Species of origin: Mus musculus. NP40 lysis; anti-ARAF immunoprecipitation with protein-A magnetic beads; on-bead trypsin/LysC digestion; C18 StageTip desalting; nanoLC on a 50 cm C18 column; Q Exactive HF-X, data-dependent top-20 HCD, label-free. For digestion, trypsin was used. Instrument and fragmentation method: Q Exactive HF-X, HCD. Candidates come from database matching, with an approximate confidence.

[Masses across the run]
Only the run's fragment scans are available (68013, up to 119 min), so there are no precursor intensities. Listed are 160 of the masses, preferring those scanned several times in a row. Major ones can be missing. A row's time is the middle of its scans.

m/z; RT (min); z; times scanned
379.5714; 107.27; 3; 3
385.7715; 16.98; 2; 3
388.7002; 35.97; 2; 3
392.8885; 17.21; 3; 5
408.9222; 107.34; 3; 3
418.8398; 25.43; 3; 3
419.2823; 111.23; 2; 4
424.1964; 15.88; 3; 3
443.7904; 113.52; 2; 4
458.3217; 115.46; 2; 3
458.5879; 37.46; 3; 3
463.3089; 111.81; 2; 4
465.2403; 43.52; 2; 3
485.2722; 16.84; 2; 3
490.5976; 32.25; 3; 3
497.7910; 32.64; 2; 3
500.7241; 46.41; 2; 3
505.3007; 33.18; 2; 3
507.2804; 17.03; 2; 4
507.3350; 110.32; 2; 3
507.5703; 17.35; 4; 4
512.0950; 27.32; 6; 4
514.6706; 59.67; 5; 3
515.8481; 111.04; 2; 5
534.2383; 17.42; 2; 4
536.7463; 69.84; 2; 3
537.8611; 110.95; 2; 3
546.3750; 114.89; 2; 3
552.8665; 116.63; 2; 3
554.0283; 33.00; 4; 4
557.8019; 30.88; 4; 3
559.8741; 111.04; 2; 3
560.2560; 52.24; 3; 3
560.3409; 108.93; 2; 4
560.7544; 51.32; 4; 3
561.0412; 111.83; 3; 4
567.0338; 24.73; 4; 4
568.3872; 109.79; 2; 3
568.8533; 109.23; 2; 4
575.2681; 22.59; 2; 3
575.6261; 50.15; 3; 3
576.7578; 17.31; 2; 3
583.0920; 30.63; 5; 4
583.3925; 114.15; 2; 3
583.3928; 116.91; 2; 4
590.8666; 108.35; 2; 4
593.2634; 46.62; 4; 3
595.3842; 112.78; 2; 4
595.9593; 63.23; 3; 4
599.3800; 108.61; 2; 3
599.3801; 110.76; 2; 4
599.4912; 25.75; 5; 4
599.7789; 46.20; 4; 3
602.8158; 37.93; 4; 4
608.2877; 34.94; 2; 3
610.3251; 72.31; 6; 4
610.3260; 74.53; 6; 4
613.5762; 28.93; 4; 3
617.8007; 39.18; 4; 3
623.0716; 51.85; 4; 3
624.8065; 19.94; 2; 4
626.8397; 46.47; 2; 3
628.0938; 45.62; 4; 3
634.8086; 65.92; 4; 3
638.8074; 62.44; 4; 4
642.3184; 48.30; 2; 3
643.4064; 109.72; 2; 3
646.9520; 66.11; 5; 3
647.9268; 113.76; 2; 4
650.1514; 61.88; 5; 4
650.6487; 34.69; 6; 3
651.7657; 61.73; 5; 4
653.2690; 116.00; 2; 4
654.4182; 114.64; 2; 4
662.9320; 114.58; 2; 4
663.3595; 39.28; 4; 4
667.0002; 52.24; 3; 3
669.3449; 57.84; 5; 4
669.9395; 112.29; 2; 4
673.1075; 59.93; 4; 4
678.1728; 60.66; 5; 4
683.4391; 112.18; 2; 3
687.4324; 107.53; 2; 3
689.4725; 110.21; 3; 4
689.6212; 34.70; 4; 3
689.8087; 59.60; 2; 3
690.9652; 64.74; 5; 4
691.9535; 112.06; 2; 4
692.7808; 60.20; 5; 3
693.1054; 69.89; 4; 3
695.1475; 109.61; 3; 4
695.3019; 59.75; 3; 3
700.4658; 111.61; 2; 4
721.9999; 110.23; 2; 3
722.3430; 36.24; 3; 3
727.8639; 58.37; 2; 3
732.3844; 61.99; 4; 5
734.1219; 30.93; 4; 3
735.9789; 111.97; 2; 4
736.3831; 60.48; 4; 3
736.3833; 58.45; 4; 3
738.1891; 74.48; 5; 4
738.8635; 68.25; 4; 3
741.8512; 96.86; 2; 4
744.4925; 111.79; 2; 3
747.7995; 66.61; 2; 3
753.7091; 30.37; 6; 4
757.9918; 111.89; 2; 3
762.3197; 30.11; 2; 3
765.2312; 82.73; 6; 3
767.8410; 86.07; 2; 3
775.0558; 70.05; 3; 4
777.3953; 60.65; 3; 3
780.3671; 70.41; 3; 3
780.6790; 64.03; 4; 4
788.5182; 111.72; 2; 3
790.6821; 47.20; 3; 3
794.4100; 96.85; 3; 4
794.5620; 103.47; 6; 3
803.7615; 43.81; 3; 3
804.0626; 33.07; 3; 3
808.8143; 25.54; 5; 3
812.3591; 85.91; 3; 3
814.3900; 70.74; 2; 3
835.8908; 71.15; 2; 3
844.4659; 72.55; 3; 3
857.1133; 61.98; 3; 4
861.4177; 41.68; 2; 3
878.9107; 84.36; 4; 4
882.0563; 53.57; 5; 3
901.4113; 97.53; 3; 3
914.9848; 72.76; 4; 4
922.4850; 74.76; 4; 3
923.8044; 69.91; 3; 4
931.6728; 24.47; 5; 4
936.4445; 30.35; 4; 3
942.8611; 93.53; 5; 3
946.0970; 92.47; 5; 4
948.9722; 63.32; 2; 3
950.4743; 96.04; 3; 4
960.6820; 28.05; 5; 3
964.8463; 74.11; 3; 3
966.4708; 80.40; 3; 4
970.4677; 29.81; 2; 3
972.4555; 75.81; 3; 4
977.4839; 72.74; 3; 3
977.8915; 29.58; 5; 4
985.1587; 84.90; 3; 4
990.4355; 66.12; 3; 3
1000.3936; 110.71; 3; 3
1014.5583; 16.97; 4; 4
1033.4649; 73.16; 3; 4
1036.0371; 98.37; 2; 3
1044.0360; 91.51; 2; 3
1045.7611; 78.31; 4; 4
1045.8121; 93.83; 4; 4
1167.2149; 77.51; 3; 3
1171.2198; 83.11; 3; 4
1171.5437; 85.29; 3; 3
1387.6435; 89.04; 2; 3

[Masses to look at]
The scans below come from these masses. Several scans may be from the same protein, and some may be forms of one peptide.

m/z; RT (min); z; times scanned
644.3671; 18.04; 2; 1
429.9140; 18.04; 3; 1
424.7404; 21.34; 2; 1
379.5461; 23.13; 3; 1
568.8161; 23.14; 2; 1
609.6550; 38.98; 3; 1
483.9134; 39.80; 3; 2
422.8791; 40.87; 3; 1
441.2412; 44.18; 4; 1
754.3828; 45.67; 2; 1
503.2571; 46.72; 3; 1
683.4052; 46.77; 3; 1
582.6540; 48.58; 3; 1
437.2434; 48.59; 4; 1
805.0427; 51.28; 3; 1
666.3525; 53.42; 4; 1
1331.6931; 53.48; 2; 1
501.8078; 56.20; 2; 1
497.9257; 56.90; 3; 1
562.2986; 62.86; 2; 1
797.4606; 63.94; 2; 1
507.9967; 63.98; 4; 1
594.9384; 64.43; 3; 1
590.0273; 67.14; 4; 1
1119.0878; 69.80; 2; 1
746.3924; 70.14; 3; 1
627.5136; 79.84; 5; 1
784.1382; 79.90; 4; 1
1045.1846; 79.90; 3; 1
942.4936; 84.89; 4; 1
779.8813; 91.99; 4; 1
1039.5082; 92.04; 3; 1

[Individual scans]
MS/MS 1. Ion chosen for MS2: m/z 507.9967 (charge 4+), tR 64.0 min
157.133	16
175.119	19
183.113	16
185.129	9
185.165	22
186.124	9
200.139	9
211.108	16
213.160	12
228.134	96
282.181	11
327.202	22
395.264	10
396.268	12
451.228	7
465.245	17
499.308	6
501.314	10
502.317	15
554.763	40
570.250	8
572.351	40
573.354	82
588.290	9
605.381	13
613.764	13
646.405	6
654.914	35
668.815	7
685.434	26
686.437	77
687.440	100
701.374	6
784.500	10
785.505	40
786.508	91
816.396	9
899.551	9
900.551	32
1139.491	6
Fragment ions:
175.119  y1
554.763  y9(2+)
668.815  y11(2+)
465.245  b4
Interpretation: HVDIPMLDPYREEMAGR
Estimated probability: 90%

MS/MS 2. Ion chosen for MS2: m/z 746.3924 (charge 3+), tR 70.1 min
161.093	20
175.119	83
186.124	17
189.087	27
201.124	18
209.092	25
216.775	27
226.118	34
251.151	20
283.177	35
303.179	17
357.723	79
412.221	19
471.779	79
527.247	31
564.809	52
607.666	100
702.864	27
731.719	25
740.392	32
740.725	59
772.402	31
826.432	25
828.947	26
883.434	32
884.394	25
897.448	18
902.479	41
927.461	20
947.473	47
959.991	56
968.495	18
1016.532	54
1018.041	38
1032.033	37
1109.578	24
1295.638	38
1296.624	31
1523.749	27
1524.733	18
Fragment ions:
175.119  y1
357.723  y6(2+)
471.779  y8(2+)
564.809  y10(2+)
702.864  y12(2+)
968.495  y16(2+)
189.087  b2
1109.578  b9
1295.638  b11
1523.749  b13
897.448  b15(2+)
1032.033  b18(2+)
772.402  y13-NH3(2+)
828.947  y14-NH3(2+)
902.479  y15-NH3(2+)
959.991  y16-NH3(2+)
1016.532  y17-NH3(2+)
161.093  a2
740.392  prec-H2O(3+)
740.725  prec-NH3(3+)
Interpretation: STLDFIRFEGEVENRGLVR
Estimated probability: 90%

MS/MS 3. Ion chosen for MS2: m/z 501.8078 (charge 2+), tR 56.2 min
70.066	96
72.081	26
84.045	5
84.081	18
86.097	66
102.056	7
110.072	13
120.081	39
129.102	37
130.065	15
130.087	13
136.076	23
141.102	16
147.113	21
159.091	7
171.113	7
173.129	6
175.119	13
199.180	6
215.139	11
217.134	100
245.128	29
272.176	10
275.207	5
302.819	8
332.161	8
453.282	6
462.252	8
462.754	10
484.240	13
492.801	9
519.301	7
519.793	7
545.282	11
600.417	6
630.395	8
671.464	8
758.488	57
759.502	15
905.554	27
Fragment ions:
147.113  y1
600.417  y5
758.488  y7
905.554  y8
453.282  y8(2+)
245.128  b2
332.161  b3
129.102  y1-H2O
130.087  y1-NH3
217.134  a2
492.801  prec-H2O(2+)
70.066  imm(P)
84.081  imm(K-NH3)
86.097  imm(L/I)
120.081  imm(F)
Interpretation: PFSALRIAK
Estimated probability: 99%

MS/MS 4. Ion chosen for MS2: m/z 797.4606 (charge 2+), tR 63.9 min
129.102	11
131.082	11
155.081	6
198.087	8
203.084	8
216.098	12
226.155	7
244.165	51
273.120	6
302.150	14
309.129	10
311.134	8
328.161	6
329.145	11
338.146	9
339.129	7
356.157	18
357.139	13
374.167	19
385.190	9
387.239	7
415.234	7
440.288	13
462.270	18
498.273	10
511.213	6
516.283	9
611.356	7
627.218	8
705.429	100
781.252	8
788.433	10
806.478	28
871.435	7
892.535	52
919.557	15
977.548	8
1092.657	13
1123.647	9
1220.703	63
Fragment ions:
892.535  y8
1092.657  y10
203.084  b2
129.102  y1-H2O
385.190  b4-H2O
Interpretation: MAISVSLPPLRQPGK
Estimated probability: 60%
Likely also present: QSGTPGFLTPPAPVPK (2+), giving b2 216.098, y2 244.165, b3 273.120, b4 374.167, y4 440.288, y7 705.429, y8 806.478, y9 919.557, y11 1123.647, y12 1220.703

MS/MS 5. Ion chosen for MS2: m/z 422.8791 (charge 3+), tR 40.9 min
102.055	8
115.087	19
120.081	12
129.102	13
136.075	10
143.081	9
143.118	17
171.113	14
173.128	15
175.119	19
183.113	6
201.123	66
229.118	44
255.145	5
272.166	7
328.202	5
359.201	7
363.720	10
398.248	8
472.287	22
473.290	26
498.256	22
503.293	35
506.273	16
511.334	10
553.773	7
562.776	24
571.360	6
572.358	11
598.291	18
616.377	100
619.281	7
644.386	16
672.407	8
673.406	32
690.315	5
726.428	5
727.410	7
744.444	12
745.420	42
Fragment ions:
175.119  y1
359.201  y3
506.273  y4
498.256  y8(2+)
562.776  y9(2+)
598.291  y10(2+)
143.081  b2
553.773  y9-H2O(2+)
115.087  a2
102.055  imm(E)
120.081  imm(F)
Interpretation: AAEFRADFPSR
Estimated probability: 98%

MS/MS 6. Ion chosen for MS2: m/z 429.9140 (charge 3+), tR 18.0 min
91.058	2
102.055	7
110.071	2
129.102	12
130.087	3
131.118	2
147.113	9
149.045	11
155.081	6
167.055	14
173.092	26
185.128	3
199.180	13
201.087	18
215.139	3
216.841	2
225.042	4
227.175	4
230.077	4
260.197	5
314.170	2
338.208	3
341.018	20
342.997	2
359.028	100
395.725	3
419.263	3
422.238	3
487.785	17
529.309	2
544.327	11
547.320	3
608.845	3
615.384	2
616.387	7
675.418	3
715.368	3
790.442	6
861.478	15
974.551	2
Fragment ions:
147.113  y1
419.263  y4
547.320  y5
675.418  y6
338.208  y6(2+)
790.442  y7
395.725  y7(2+)
861.478  y8
487.785  y9(2+)
544.327  y10(2+)
608.845  y11(2+)
201.087  b2
314.170  b3
129.102  y1-H2O
130.087  y1-NH3
529.309  y5-H2O
422.238  y8-H2O(2+)
173.092  a2
102.055  imm(E)
Interpretation: AEIIADKQSGKK
Estimated probability: 99%

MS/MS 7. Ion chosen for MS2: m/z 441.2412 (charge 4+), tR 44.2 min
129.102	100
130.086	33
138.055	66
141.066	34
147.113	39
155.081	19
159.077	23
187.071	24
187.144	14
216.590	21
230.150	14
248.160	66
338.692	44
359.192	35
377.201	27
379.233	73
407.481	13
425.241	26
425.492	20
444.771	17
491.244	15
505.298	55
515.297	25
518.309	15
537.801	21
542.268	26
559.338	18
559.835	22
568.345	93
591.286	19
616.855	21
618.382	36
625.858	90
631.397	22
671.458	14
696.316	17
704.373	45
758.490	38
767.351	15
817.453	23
Fragment ions:
147.113  y1
671.458  y6
758.490  y7
515.297  y15(3+)
129.102  y1-H2O
130.086  y1-NH3
444.771  y8-NH3(2+)
155.081  b2-CH4SO
425.241  prec-CH4SO(4+)
425.492  prec-CH4SO(4+) iso1
Interpretation: AM[Oxidation]AGARDAPFSALRIAK
Estimated probability: 90%

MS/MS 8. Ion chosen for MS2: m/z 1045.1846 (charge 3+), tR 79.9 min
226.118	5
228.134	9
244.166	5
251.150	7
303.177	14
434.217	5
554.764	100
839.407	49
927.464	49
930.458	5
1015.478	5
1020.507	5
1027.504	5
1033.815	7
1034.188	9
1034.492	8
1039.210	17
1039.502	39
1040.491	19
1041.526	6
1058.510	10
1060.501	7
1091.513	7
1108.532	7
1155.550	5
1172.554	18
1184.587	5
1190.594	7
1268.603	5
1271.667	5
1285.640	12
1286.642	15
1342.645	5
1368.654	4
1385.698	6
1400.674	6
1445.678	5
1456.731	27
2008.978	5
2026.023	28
Fragment ions:
303.177  y3
434.217  y4
554.764  y9(2+)
839.407  y14(2+)
228.134  b2
1456.731  b13
2026.023  b18
1342.645  y23-H2O(2+)
2008.978  b18-NH3
1039.502  prec-NH3(3+)
Interpretation: QVFGAFGEIRHVDIPMLDPYREEMAGR
Estimated probability: 60%

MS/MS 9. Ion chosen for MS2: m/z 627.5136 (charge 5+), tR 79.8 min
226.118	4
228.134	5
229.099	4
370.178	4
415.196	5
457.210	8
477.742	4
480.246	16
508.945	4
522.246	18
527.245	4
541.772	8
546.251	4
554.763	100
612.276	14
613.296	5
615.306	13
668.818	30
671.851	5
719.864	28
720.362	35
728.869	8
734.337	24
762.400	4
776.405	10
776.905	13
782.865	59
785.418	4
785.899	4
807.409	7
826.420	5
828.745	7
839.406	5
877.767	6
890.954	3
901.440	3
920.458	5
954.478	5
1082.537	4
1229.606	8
Fragment ions:
554.763  y9(2+)
370.178  y9(3+)
612.276  y10(2+)
668.818  y11(2+)
734.337  y12(2+)
782.865  y13(2+)
522.246  y13(3+)
839.406  y14(2+)
828.745  y21(3+)
877.767  y22(3+)
901.440  y23(3+)
920.458  y24(3+)
228.134  b2
728.869  b13(2+)
785.418  b14(2+)
546.251  y9-NH3(2+)
415.196  b4-NH3
719.864  b13-H2O(2+)
720.362  b13-NH3(2+)
776.405  b14-H2O(2+)
776.905  b14-NH3(2+)
229.099  internal PM
457.210  internal DIPM
Interpretation: QVFGAFGEIRHVDIPMLDPYREEMAGR
Estimated probability: 90%

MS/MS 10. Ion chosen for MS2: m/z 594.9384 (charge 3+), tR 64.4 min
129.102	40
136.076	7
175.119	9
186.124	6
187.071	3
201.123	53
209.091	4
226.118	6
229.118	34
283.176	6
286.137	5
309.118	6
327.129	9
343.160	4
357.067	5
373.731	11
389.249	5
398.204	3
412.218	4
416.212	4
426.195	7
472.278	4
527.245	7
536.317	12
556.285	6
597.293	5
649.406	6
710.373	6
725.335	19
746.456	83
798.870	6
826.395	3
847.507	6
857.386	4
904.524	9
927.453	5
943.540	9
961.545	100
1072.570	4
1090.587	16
Fragment ions:
175.119  y1
556.285  y4
857.386  y6
725.335  y11(2+)
798.870  y12(2+)
187.071  b2
Interpretation: ADFPSRHDWDSFFR
Estimated probability: 90%
Likely also present: VEGGTPLFTLR (2+), giving b2 229.118, b3 286.137, b4 343.160, y3 389.249, y4 536.317, y5 649.406, y6 746.456, y7 847.507, y8 904.524, y9 961.545, y10 1090.587

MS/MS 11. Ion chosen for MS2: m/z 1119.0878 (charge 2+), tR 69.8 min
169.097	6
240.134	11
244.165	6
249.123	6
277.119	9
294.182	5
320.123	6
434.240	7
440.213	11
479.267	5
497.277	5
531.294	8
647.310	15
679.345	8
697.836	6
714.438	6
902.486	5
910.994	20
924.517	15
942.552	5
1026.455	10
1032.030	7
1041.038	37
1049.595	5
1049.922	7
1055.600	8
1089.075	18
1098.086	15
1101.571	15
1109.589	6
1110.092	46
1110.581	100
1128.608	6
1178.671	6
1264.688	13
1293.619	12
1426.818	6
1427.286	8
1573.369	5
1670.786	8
Fragment ions:
714.438  y6
942.552  y8
1128.608  y10
910.994  y15(2+)
1032.030  b18(2+)
902.486  y15-NH3(2+)
1110.092  prec-H2O(2+)
1110.581  prec-NH3(2+)
Interpretation: STLDFIRFEGEVENRGLVR
Estimated probability: 90%

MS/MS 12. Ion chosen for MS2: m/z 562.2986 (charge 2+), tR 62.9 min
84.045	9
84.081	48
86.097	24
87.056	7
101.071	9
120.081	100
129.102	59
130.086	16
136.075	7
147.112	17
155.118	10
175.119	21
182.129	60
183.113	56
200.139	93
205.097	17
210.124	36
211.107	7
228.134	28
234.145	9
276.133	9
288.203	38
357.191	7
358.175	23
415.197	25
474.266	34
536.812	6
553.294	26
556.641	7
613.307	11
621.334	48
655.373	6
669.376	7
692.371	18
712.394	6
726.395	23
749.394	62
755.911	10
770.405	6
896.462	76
Fragment ions:
175.119  y1
288.203  y2
474.266  y4
621.334  y5
692.371  y6
749.394  y7
896.462  y8
228.134  b2
210.124  b2-H2O
211.107  b2-NH3
357.191  b3-H2O
358.175  b3-NH3
415.197  b4-NH3
101.071  a1
200.139  a2
553.294  prec-H2O(2+)
205.097  internal FG
276.133  internal FGA
84.045  imm(E-H2O)
86.097  imm(L/I)
120.081  imm(F)
Interpretation: QVFGAFGEIR
Estimated probability: 99%

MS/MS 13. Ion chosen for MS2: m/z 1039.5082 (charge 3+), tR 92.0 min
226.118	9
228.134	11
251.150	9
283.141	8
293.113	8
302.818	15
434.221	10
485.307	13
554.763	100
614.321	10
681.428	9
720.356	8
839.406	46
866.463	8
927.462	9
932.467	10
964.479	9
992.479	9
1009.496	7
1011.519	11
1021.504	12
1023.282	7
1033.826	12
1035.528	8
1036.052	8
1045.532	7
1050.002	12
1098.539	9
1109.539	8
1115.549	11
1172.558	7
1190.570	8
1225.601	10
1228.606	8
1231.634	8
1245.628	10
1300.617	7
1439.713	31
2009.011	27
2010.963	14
Compared with scan 9, this peptide measures about 17.03 Da lighter. Recurring here: scan 9's y9(2+) and y14(2+). Moved by the same mass, divided by the ion's charge: that scan's b13(2+) to 720.356.
Fragment ions:
434.221  y4
554.763  y9(2+)
839.406  y14(2+)
932.467  b9
1225.601  b11
1439.713  b13
720.356  b13(2+)
2009.011  b18
2010.963  y17-H2O
1033.826  prec-NH3(3+)
Interpretation: [Gln->pyro-Glu]-QVFGAFGEIRHVDIPMLDPYREEMAGR
Estimated probability: 60%

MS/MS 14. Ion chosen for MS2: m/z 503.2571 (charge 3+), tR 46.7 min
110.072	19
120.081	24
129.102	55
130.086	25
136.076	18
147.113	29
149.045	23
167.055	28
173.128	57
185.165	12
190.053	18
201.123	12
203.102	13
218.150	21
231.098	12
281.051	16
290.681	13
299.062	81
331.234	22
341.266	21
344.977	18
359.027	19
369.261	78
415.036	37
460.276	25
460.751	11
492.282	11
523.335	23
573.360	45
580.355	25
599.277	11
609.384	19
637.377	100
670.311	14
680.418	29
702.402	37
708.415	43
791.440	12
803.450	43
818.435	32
Fragment ions:
147.113  y1
791.440  y6
460.751  y7(2+)
201.123  b2
129.102  y1-H2O
130.086  y1-NH3
173.128  a2
Interpretation: SISNWEVM[Oxidation]ERLK
Estimated probability: 90%

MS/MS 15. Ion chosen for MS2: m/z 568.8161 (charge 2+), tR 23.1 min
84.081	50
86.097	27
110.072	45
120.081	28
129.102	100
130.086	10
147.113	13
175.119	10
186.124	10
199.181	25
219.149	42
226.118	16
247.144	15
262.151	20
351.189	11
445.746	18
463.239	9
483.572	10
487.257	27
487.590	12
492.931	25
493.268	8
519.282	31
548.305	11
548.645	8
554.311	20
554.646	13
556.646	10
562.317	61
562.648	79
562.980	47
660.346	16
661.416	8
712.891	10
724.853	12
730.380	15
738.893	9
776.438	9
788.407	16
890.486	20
Fragment ions:
147.113  y1
661.416  y5
776.438  y6
890.486  y7
445.746  y7(2+)
519.282  y8(2+)
247.144  b2
129.102  y1-H2O
130.086  y1-NH3
219.149  a2
84.081  imm(K-NH3)
120.081  imm(F)
Interpretation: VFNDMKVRK
Estimated probability: 99%

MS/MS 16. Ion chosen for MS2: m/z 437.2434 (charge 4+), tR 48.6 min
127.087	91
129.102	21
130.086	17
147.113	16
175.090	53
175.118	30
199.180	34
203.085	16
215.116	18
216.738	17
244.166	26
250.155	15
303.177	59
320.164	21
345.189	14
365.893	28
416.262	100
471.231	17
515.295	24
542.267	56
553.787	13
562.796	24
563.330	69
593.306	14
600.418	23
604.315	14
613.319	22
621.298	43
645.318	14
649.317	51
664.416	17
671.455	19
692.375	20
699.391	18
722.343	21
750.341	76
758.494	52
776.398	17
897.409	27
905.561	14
Compared with scan 7, this peptide measures about 15.99 Da lighter. The peaks in common include that scan's y1, y6, y7 and y15(3+).
Fragment ions:
147.113  y1
600.418  y5
671.455  y6
758.494  y7
905.561  y8
515.295  y15(3+)
203.085  b2
129.102  y1-H2O
130.086  y1-NH3
175.090  a2
Interpretation: AMAGARDAPFSALRIAK
Estimated probability: 90%
Likely also present: STRFEEFLQR (3+), giving y1 175.118, y2 303.177, b3 345.189, y3 416.262, y4 563.330, b5 621.298, y5 692.375, b6 750.341, b7 897.409

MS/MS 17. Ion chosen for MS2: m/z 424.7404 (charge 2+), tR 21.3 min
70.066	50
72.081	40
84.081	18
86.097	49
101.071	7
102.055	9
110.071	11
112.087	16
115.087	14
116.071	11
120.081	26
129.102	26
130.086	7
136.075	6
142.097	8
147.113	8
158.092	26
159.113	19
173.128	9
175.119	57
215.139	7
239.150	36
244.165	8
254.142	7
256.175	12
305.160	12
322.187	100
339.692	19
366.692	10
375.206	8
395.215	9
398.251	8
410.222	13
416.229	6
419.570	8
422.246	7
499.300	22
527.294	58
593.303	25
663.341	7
Fragment ions:
175.119  y1
322.187  y2
593.303  y5
375.206  y6(2+)
256.175  b2
398.251  b4
527.294  b5
158.092  y1-NH3
305.160  y2-NH3
366.692  y6-NH3(2+)
239.150  b2-NH3
499.300  a5
416.229  prec-NH3(2+)
72.081  imm(V)
102.055  imm(E)
112.087  imm(R-NH3)
120.081  imm(F)
Interpretation: VRAAEFR
Estimated probability: 99%

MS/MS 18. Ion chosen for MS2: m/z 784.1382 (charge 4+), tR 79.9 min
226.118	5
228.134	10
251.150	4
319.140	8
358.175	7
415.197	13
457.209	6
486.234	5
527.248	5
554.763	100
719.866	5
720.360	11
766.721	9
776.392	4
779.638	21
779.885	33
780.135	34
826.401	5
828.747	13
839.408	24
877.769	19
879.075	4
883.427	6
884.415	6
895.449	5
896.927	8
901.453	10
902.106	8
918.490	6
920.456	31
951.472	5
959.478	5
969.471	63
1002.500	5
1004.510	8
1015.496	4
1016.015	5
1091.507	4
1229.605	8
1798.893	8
The same neutral mass as scan 9, at another charge and at about the same time. Shared peaks include that scan's b2, y9(2+), y14(2+), y21(3+), y22(3+), y23(3+) and y24(3+).
Fragment ions:
554.763  y9(2+)
839.408  y14(2+)
896.927  y15(2+)
766.721  y19(3+)
828.747  y21(3+)
877.769  y22(3+)
901.453  y23(3+)
920.456  y24(3+)
969.471  y25(3+)
1002.500  y26(3+)
228.134  b2
1091.507  y9-NH3
358.175  b3-NH3
415.197  b4-NH3
486.234  b5-NH3
719.866  b13-H2O(2+)
720.360  b13-NH3(2+)
1004.510  b18-H2O(2+)
779.638  prec-H2O(4+)
779.885  prec-NH3(4+)
457.209  internal DIPM
780.135  prec-NH3(4+) iso1
Interpretation: QVFGAFGEIRHVDIPMLDPYREEMAGR
Estimated probability: 90%

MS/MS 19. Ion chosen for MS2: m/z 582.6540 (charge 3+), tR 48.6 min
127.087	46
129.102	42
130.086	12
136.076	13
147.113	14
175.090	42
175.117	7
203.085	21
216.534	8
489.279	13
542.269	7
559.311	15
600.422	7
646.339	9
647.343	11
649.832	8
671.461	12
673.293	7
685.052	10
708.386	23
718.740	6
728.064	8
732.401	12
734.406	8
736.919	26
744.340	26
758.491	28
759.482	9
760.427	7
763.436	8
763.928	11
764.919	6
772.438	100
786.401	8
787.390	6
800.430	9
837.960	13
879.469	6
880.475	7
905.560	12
The same neutral mass as scan 16, at another charge and at about the same time. Shared peaks include that scan's b2, y1, y5, y6, y7 and y8.
Fragment ions:
147.113  y1
600.422  y5
671.461  y6
758.491  y7
905.560  y8
736.919  y14(2+)
772.438  y15(2+)
837.960  y16(2+)
203.085  b2
744.340  b8
764.919  b15(2+)
800.430  b16(2+)
129.102  y1-H2O
130.086  y1-NH3
763.436  y15-H2O(2+)
763.928  y15-NH3(2+)
175.090  a2
Interpretation: AMAGARDAPFSALRIAK
Estimated probability: 99%

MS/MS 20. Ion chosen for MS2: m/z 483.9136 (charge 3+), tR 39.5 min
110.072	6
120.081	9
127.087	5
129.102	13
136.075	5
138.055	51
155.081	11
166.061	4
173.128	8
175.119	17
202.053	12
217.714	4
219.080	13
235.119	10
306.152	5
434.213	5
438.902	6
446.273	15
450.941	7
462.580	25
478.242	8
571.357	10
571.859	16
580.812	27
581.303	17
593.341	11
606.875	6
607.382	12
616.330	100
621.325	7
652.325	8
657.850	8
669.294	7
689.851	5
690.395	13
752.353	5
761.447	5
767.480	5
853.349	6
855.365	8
Fragment ions:
175.119  y1
446.273  y4
593.341  y5
690.395  y6
580.812  y11(2+)
616.330  y12(2+)
689.851  y13(2+)
219.080  b2
657.850  y13-CH4SO(2+)
155.081  b2-CH4SO
462.580  prec-CH4SO(3+)
478.242  prec-NH3(3+)
120.081  imm(F)
Interpretation: AM[Oxidation]AGARDAPFSALR
Estimated probability: 99%

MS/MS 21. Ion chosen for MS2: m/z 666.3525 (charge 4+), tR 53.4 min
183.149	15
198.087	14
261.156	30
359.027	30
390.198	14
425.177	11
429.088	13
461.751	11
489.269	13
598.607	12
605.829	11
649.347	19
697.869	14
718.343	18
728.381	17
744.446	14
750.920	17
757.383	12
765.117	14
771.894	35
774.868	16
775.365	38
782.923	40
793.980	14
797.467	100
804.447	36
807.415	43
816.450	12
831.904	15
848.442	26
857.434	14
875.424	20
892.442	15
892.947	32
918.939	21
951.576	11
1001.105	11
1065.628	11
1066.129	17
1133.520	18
Fragment ions:
605.829  y11(2+)
649.347  y12(2+)
728.381  y14(2+)
771.894  y15(2+)
807.415  y16(2+)
848.442  y17-NH3(2+)
Interpretation: LAPTSAPGPASVASSASGPERPSEAVLR
Estimated probability: 60%

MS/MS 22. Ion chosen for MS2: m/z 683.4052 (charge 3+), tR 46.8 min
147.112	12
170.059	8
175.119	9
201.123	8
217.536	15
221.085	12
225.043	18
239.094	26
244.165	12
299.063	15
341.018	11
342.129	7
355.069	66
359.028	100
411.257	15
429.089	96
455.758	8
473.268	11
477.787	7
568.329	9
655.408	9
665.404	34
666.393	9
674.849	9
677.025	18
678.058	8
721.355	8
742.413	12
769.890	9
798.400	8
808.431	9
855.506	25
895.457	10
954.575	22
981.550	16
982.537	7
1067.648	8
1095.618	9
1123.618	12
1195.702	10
Fragment ions:
147.112  y1
742.413  y6
855.506  y7
954.575  y8
477.787  y8(2+)
1067.648  y9
1195.702  y11
455.758  b8(2+)
981.550  b9
Interpretation: KLQNQLQGAIVIERPNVK
Estimated probability: 90%

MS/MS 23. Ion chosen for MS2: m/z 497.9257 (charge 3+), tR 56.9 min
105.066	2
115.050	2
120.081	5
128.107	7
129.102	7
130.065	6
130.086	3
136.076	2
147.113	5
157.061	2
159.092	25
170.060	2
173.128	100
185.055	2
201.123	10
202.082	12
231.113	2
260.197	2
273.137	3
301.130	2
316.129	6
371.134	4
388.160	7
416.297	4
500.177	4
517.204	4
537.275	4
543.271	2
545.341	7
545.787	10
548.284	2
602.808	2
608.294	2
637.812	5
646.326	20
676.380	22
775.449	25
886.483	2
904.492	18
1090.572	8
Compared with scan 14, this peptide measures about 15.99 Da lighter. Shared peaks include that scan's b2 and y1. Shifted by that mass: that scan's y6 to 775.449.
Fragment ions:
147.113  y1
260.197  y2
416.297  y3
545.341  y4
676.380  y5
775.449  y6
904.492  y7
1090.572  y8
545.787  y8(2+)
602.808  y9(2+)
646.326  y10(2+)
201.123  b2
129.102  y1-H2O
130.086  y1-NH3
886.483  y7-H2O
537.275  y8-NH3(2+)
637.812  y10-NH3(2+)
173.128  a2
202.082  internal SN
273.137  internal NW-CO
301.130  internal NW
316.129  internal WE
388.160  internal SNW
517.204  internal SNWE
159.092  imm(W)
Interpretation: SISNWEVMERLK
Estimated probability: 99%

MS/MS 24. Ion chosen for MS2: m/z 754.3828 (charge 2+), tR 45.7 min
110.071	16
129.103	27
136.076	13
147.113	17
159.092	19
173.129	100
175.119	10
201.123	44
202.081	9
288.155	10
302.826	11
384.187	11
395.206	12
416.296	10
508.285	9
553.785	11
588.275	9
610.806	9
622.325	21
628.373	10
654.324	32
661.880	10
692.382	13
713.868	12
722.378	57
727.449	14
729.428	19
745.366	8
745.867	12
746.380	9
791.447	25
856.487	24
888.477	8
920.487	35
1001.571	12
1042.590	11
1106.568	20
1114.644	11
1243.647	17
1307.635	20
The same neutral mass as scan 14, at another charge. The peaks in common include that scan's b2, y1 and y6.
Fragment ions:
147.113  y1
416.296  y3
692.382  y5
791.447  y6
920.487  y7
1106.568  y8
553.785  y8(2+)
610.806  y9(2+)
1307.635  y10
654.324  y10(2+)
201.123  b2
288.155  b3
588.275  b5
129.103  y1-H2O
628.373  y5-CH4SO
727.449  y6-CH4SO
856.487  y7-CH4SO
1243.647  y10-CH4SO
622.325  y10-CH4SO(2+)
384.187  b4-H2O
173.129  a2
722.378  prec-CH4SO(2+)
745.366  prec-H2O(2+)
745.867  prec-NH3(2+)
202.081  internal SN
159.092  imm(W)
Interpretation: SISNWEVM[Oxidation]ERLK
Estimated probability: 99%

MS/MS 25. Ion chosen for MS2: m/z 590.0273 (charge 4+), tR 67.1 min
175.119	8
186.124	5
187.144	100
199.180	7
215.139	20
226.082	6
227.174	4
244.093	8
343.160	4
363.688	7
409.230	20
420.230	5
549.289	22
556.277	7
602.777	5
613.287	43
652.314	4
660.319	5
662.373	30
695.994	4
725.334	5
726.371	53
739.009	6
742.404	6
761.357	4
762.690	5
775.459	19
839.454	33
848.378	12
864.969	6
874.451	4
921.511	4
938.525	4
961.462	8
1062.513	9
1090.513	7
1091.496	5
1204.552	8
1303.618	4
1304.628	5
Against scan 10, the neutral mass is about 574.29 Da heavier. The peaks in common include that scan's y1 and y11(2+). Shifted by that mass: that scan's b2 to 761.357 (b7 here).
Fragment ions:
175.119  y1
725.334  y11(2+)
695.994  y16(3+)
739.009  y17(3+)
762.690  y18(3+)
761.357  b7
Interpretation: AAEFRADFPSRHDWDSFFR
Estimated probability: 85%
Likely also present: TIIDKSSEMGIENVILGM[Oxidation]PHR (4+), giving b2 215.139, y3 409.230, y5 613.287, y6 726.371, y7 839.454, b8 874.451, y8 938.525, b10 1062.513

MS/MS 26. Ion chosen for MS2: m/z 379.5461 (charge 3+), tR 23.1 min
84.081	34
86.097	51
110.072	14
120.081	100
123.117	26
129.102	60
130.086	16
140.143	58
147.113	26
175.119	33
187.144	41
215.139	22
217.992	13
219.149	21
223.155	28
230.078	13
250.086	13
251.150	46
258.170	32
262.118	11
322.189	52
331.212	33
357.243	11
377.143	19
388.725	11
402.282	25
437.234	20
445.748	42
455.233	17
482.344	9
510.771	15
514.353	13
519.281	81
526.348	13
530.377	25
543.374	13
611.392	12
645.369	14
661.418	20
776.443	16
Same neutral mass as scan 15, at another charge and at about the same time. Shared peaks include scan 15's y1, y5, y6, y7(2+) and y8(2+).
Fragment ions:
147.113  y1
402.282  y3
530.377  y4
661.418  y5
331.212  y5(2+)
776.443  y6
388.725  y6(2+)
445.748  y7(2+)
519.281  y8(2+)
129.102  y1-H2O
130.086  y1-NH3
437.234  y7-NH3(2+)
510.771  y8-NH3(2+)
219.149  a2
230.078  internal ND
262.118  internal FN
377.143  internal FND
84.081  imm(K-NH3)
120.081  imm(F)
Interpretation: VFNDMKVRK
Estimated probability: 99%

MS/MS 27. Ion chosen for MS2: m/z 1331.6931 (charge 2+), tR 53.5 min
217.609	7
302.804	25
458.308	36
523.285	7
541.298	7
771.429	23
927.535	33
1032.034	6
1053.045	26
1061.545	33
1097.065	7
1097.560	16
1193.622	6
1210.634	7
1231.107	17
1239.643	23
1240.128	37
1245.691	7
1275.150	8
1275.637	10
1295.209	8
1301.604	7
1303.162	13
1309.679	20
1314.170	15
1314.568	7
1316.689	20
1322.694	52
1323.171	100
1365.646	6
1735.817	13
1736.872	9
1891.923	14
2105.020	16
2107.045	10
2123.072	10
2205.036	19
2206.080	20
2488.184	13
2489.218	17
Fragment ions:
458.308  y4
771.429  y7
927.535  y8
1210.634  y11
1061.545  y22(2+)
1097.065  y23(2+)
1239.643  y26(2+)
1275.150  y27(2+)
541.298  b6
1735.817  b20
1891.923  b21
2205.036  b24
1193.622  y11-NH3
1053.045  y22-NH3(2+)
1231.107  y26-NH3(2+)
523.285  b6-H2O
1322.694  prec-H2O(2+)
1323.171  prec-NH3(2+)
1097.560  y23(2+) iso1
Interpretation: LAPTSAPGPASVASSASGPERPSEAVLR
Estimated probability: 90%

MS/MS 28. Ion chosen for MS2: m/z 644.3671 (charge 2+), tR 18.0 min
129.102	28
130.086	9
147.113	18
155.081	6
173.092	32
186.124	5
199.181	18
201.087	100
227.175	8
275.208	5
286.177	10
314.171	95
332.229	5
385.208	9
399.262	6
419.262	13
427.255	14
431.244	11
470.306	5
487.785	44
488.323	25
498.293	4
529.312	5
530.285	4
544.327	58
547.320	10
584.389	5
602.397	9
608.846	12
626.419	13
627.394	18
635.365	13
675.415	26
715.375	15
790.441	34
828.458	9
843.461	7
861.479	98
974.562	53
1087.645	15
Same neutral mass as scan 6, in a different charge state and at about the same time. Recurring here: that scan's y4, y5, y6, y7, y8, y9(2+), y10(2+) and y11(2+).
Fragment ions:
147.113  y1
275.208  y2
332.229  y3
419.262  y4
547.320  y5
675.415  y6
790.441  y7
861.479  y8
431.244  y8(2+)
974.562  y9
487.785  y9(2+)
1087.645  y10
544.327  y10(2+)
608.846  y11(2+)
201.087  b2
314.171  b3
427.255  b4
498.293  b5
129.102  y1-H2O
130.086  y1-NH3
529.312  y5-H2O
843.461  y8-H2O
173.092  a2
286.177  a3
399.262  a4
635.365  prec-H2O(2+)
186.124  internal GK
199.181  internal II-CO
227.175  internal II
Interpretation: AEIIADKQSGKK
Estimated probability: 99%

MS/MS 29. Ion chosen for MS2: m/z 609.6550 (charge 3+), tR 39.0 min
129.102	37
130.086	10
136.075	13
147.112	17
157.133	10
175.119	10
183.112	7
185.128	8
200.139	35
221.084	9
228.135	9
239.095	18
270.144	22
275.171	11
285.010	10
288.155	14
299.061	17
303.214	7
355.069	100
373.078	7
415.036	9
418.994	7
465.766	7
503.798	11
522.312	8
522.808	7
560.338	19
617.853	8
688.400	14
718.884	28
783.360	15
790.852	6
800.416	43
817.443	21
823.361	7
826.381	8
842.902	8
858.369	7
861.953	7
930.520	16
Fragment ions:
175.119  y1
303.214  y2
503.798  y8(2+)
560.338  y9(2+)
617.853  y10(2+)
718.884  y12(2+)
800.416  y13(2+)
228.135  b2
200.139  a2
136.075  imm(Y)
Interpretation: NLYSDDIPHALREKR
Estimated probability: 99%
Likely also present: SSLLEKGLDGAK (2+), giving y1 147.112, y3 275.171, b3 288.155, y7 688.400, y8 817.443, y9 930.520

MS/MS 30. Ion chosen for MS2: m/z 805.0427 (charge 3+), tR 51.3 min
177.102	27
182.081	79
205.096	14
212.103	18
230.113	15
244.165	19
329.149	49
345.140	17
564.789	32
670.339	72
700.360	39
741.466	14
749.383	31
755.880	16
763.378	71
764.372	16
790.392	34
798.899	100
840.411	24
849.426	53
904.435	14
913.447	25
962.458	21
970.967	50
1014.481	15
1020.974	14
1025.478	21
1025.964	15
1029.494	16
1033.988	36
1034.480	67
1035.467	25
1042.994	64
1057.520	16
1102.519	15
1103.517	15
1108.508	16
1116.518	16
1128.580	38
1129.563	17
Fragment ions:
182.081  y1
329.149  y2
1057.520  b9
1128.580  b10
564.789  b10(2+)
670.339  b12(2+)
763.378  b13(2+)
798.899  b14(2+)
849.426  b15(2+)
913.447  b16(2+)
970.967  b17(2+)
1014.481  b18(2+)
1042.994  b19(2+)
1116.518  b20(2+)
790.392  b14-NH3(2+)
840.411  b15-H2O(2+)
904.435  b16-H2O(2+)
962.458  b17-NH3(2+)
1033.988  b19-H2O(2+)
1034.480  b19-NH3(2+)
177.102  internal GF-CO
205.096  internal GF
212.103  internal PN
230.113  internal TQ
345.140  internal TQD
Interpretation: KLNQNSRSEAPNWATQDSGFY
Estimated probability: 99%

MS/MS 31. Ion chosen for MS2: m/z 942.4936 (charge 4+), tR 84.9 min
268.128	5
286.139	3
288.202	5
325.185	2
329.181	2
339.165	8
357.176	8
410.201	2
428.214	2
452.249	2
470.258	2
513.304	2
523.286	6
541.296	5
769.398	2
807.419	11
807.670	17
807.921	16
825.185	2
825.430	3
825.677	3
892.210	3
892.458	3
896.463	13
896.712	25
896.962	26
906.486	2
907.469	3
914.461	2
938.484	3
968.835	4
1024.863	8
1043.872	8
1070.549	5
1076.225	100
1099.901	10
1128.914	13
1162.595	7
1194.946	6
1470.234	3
Fragment ions:
288.202  y2
896.463  y8
968.835  y28(3+)
1024.863  y30(3+)
1043.872  y31(3+)
1076.225  y32(3+)
1099.901  y33(3+)
1128.914  y34(3+)
1162.595  y35(3+)
1194.946  y36(3+)
470.258  b5
541.296  b6
452.249  b5-H2O
523.286  b6-H2O
513.304  a6
268.128  internal PTS-H2O
286.139  internal PTS
329.181  internal ASVA
357.176  internal APTS
410.201  internal PGPAS
Interpretation: LAPTSAPGPASVASSASGPERPSEAVLRQVFGAFGEIR
Estimated probability: 90%

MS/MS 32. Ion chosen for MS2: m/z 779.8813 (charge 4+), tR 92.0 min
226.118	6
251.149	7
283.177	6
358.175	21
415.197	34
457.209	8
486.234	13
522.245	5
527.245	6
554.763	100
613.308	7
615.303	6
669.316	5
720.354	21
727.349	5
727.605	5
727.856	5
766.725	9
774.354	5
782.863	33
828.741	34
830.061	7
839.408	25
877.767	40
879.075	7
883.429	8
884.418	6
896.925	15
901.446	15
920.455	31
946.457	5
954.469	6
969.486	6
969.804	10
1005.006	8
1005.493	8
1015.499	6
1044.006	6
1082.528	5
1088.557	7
Relative to scan 18, the neutral mass is about 17.03 Da lighter. Recurring here: scan 18's y14(2+), y15(2+), y19(3+), y21(3+), y22(3+), y23(3+), y24(3+) and y25(3+).
Fragment ions:
554.763  y9(2+)
782.863  y13(2+)
522.245  y13(3+)
839.408  y14(2+)
896.925  y15(2+)
946.457  y16(2+)
766.725  y19(3+)
828.741  y21(3+)
877.767  y22(3+)
901.446  y23(3+)
920.455  y24(3+)
969.486  y25(3+)
358.175  b3
415.197  b4
486.234  b5
1088.557  b10
613.308  b11(2+)
720.354  b13(2+)
1005.006  b18(2+)
774.354  y13-NH3(2+)
615.303  b6-H2O
457.209  internal DIPM
Interpretation: [Gln->pyro-Glu]-QVFGAFGEIRHVDIPMLDPYREEMAGR
Estimated probability: 90%

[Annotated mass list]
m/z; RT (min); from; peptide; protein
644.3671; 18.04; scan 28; AEIIADKQSGKK; Hnrnpa0
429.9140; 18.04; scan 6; AEIIADKQSGKK; Hnrnpa0
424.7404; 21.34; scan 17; VRAAEFR; Akap17a
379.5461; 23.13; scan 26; VFNDMKVRK; Cfl1 (or a close relative)
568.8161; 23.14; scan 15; VFNDMKVRK; Cfl1 (or a close relative)
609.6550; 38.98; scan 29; NLYSDDIPHALREKR; Eif3e
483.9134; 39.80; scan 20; AM[Oxidation]AGARDAPFSALR; Akap17a
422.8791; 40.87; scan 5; AAEFRADFPSR; Akap17a
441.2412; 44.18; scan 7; AM[Oxidation]AGARDAPFSALRIAK; Akap17a
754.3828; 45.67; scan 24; SISNWEVM[Oxidation]ERLK; Akap17a
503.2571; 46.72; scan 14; SISNWEVM[Oxidation]ERLK; Akap17a
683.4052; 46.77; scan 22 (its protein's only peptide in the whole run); KLQNQLQGAIVIERPNVK; Vps4b (rests on one peptide)
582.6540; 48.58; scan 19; AMAGARDAPFSALRIAK; Akap17a
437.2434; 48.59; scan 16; AMAGARDAPFSALRIAK; Akap17a
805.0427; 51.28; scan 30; KLNQNSRSEAPNWATQDSGFY; Eif3e
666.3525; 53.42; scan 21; LAPTSAPGPASVASSASGPERPSEAVLR (uncertain); Akap17a, if the peptide is right
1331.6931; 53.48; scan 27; LAPTSAPGPASVASSASGPERPSEAVLR; Akap17a
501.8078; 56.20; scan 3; PFSALRIAK; Akap17a
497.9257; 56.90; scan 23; SISNWEVMERLK; Akap17a
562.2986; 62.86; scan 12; QVFGAFGEIR; Akap17a
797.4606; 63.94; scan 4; MAISVSLPPLRQPGK (uncertain); Akap17a, if the peptide is right
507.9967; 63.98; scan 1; HVDIPMLDPYREEMAGR; Akap17a
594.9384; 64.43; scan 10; ADFPSRHDWDSFFR; Akap17a
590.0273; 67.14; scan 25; AAEFRADFPSRHDWDSFFR; Akap17a
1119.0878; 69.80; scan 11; STLDFIRFEGEVENRGLVR; Akap17a
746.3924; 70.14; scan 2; STLDFIRFEGEVENRGLVR; Akap17a
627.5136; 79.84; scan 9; QVFGAFGEIRHVDIPMLDPYREEMAGR; Akap17a
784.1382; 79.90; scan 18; QVFGAFGEIRHVDIPMLDPYREEMAGR; Akap17a
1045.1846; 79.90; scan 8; QVFGAFGEIRHVDIPMLDPYREEMAGR (uncertain); Akap17a, if the peptide is right
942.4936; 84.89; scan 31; LAPTSAPGPASVASSASGPERPSEAVLRQVFGAFGEIR; Akap17a
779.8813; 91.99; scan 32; [Gln->pyro-Glu]-QVFGAFGEIRHVDIPMLDPYREEMAGR; Akap17a
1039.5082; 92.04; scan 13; [Gln->pyro-Glu]-QVFGAFGEIRHVDIPMLDPYREEMAGR (uncertain); Akap17a, if the peptide is right

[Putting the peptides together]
- Scans 1, 2, 3, 5, 7, 9, 10, 11, 12, 14, 16, 17, 18, 19, 20, 23, 24, 25, 27, 31 and 32: 14 peptides of A-kinase anchoring protein 17A (Akap17a, A0AAA9WW07). These scans cover residues 45-92, 114-134 and 204-258 of its 717 residues. Scans 4, 8, 13 and 21 may belong here too.
- Scans 29 and 30: 2 peptides of Eukaryotic translation initiation factor 3 subunit E (Eif3e, P60229). These scans cover residues 60-74 and 425-445 of its 445 residues.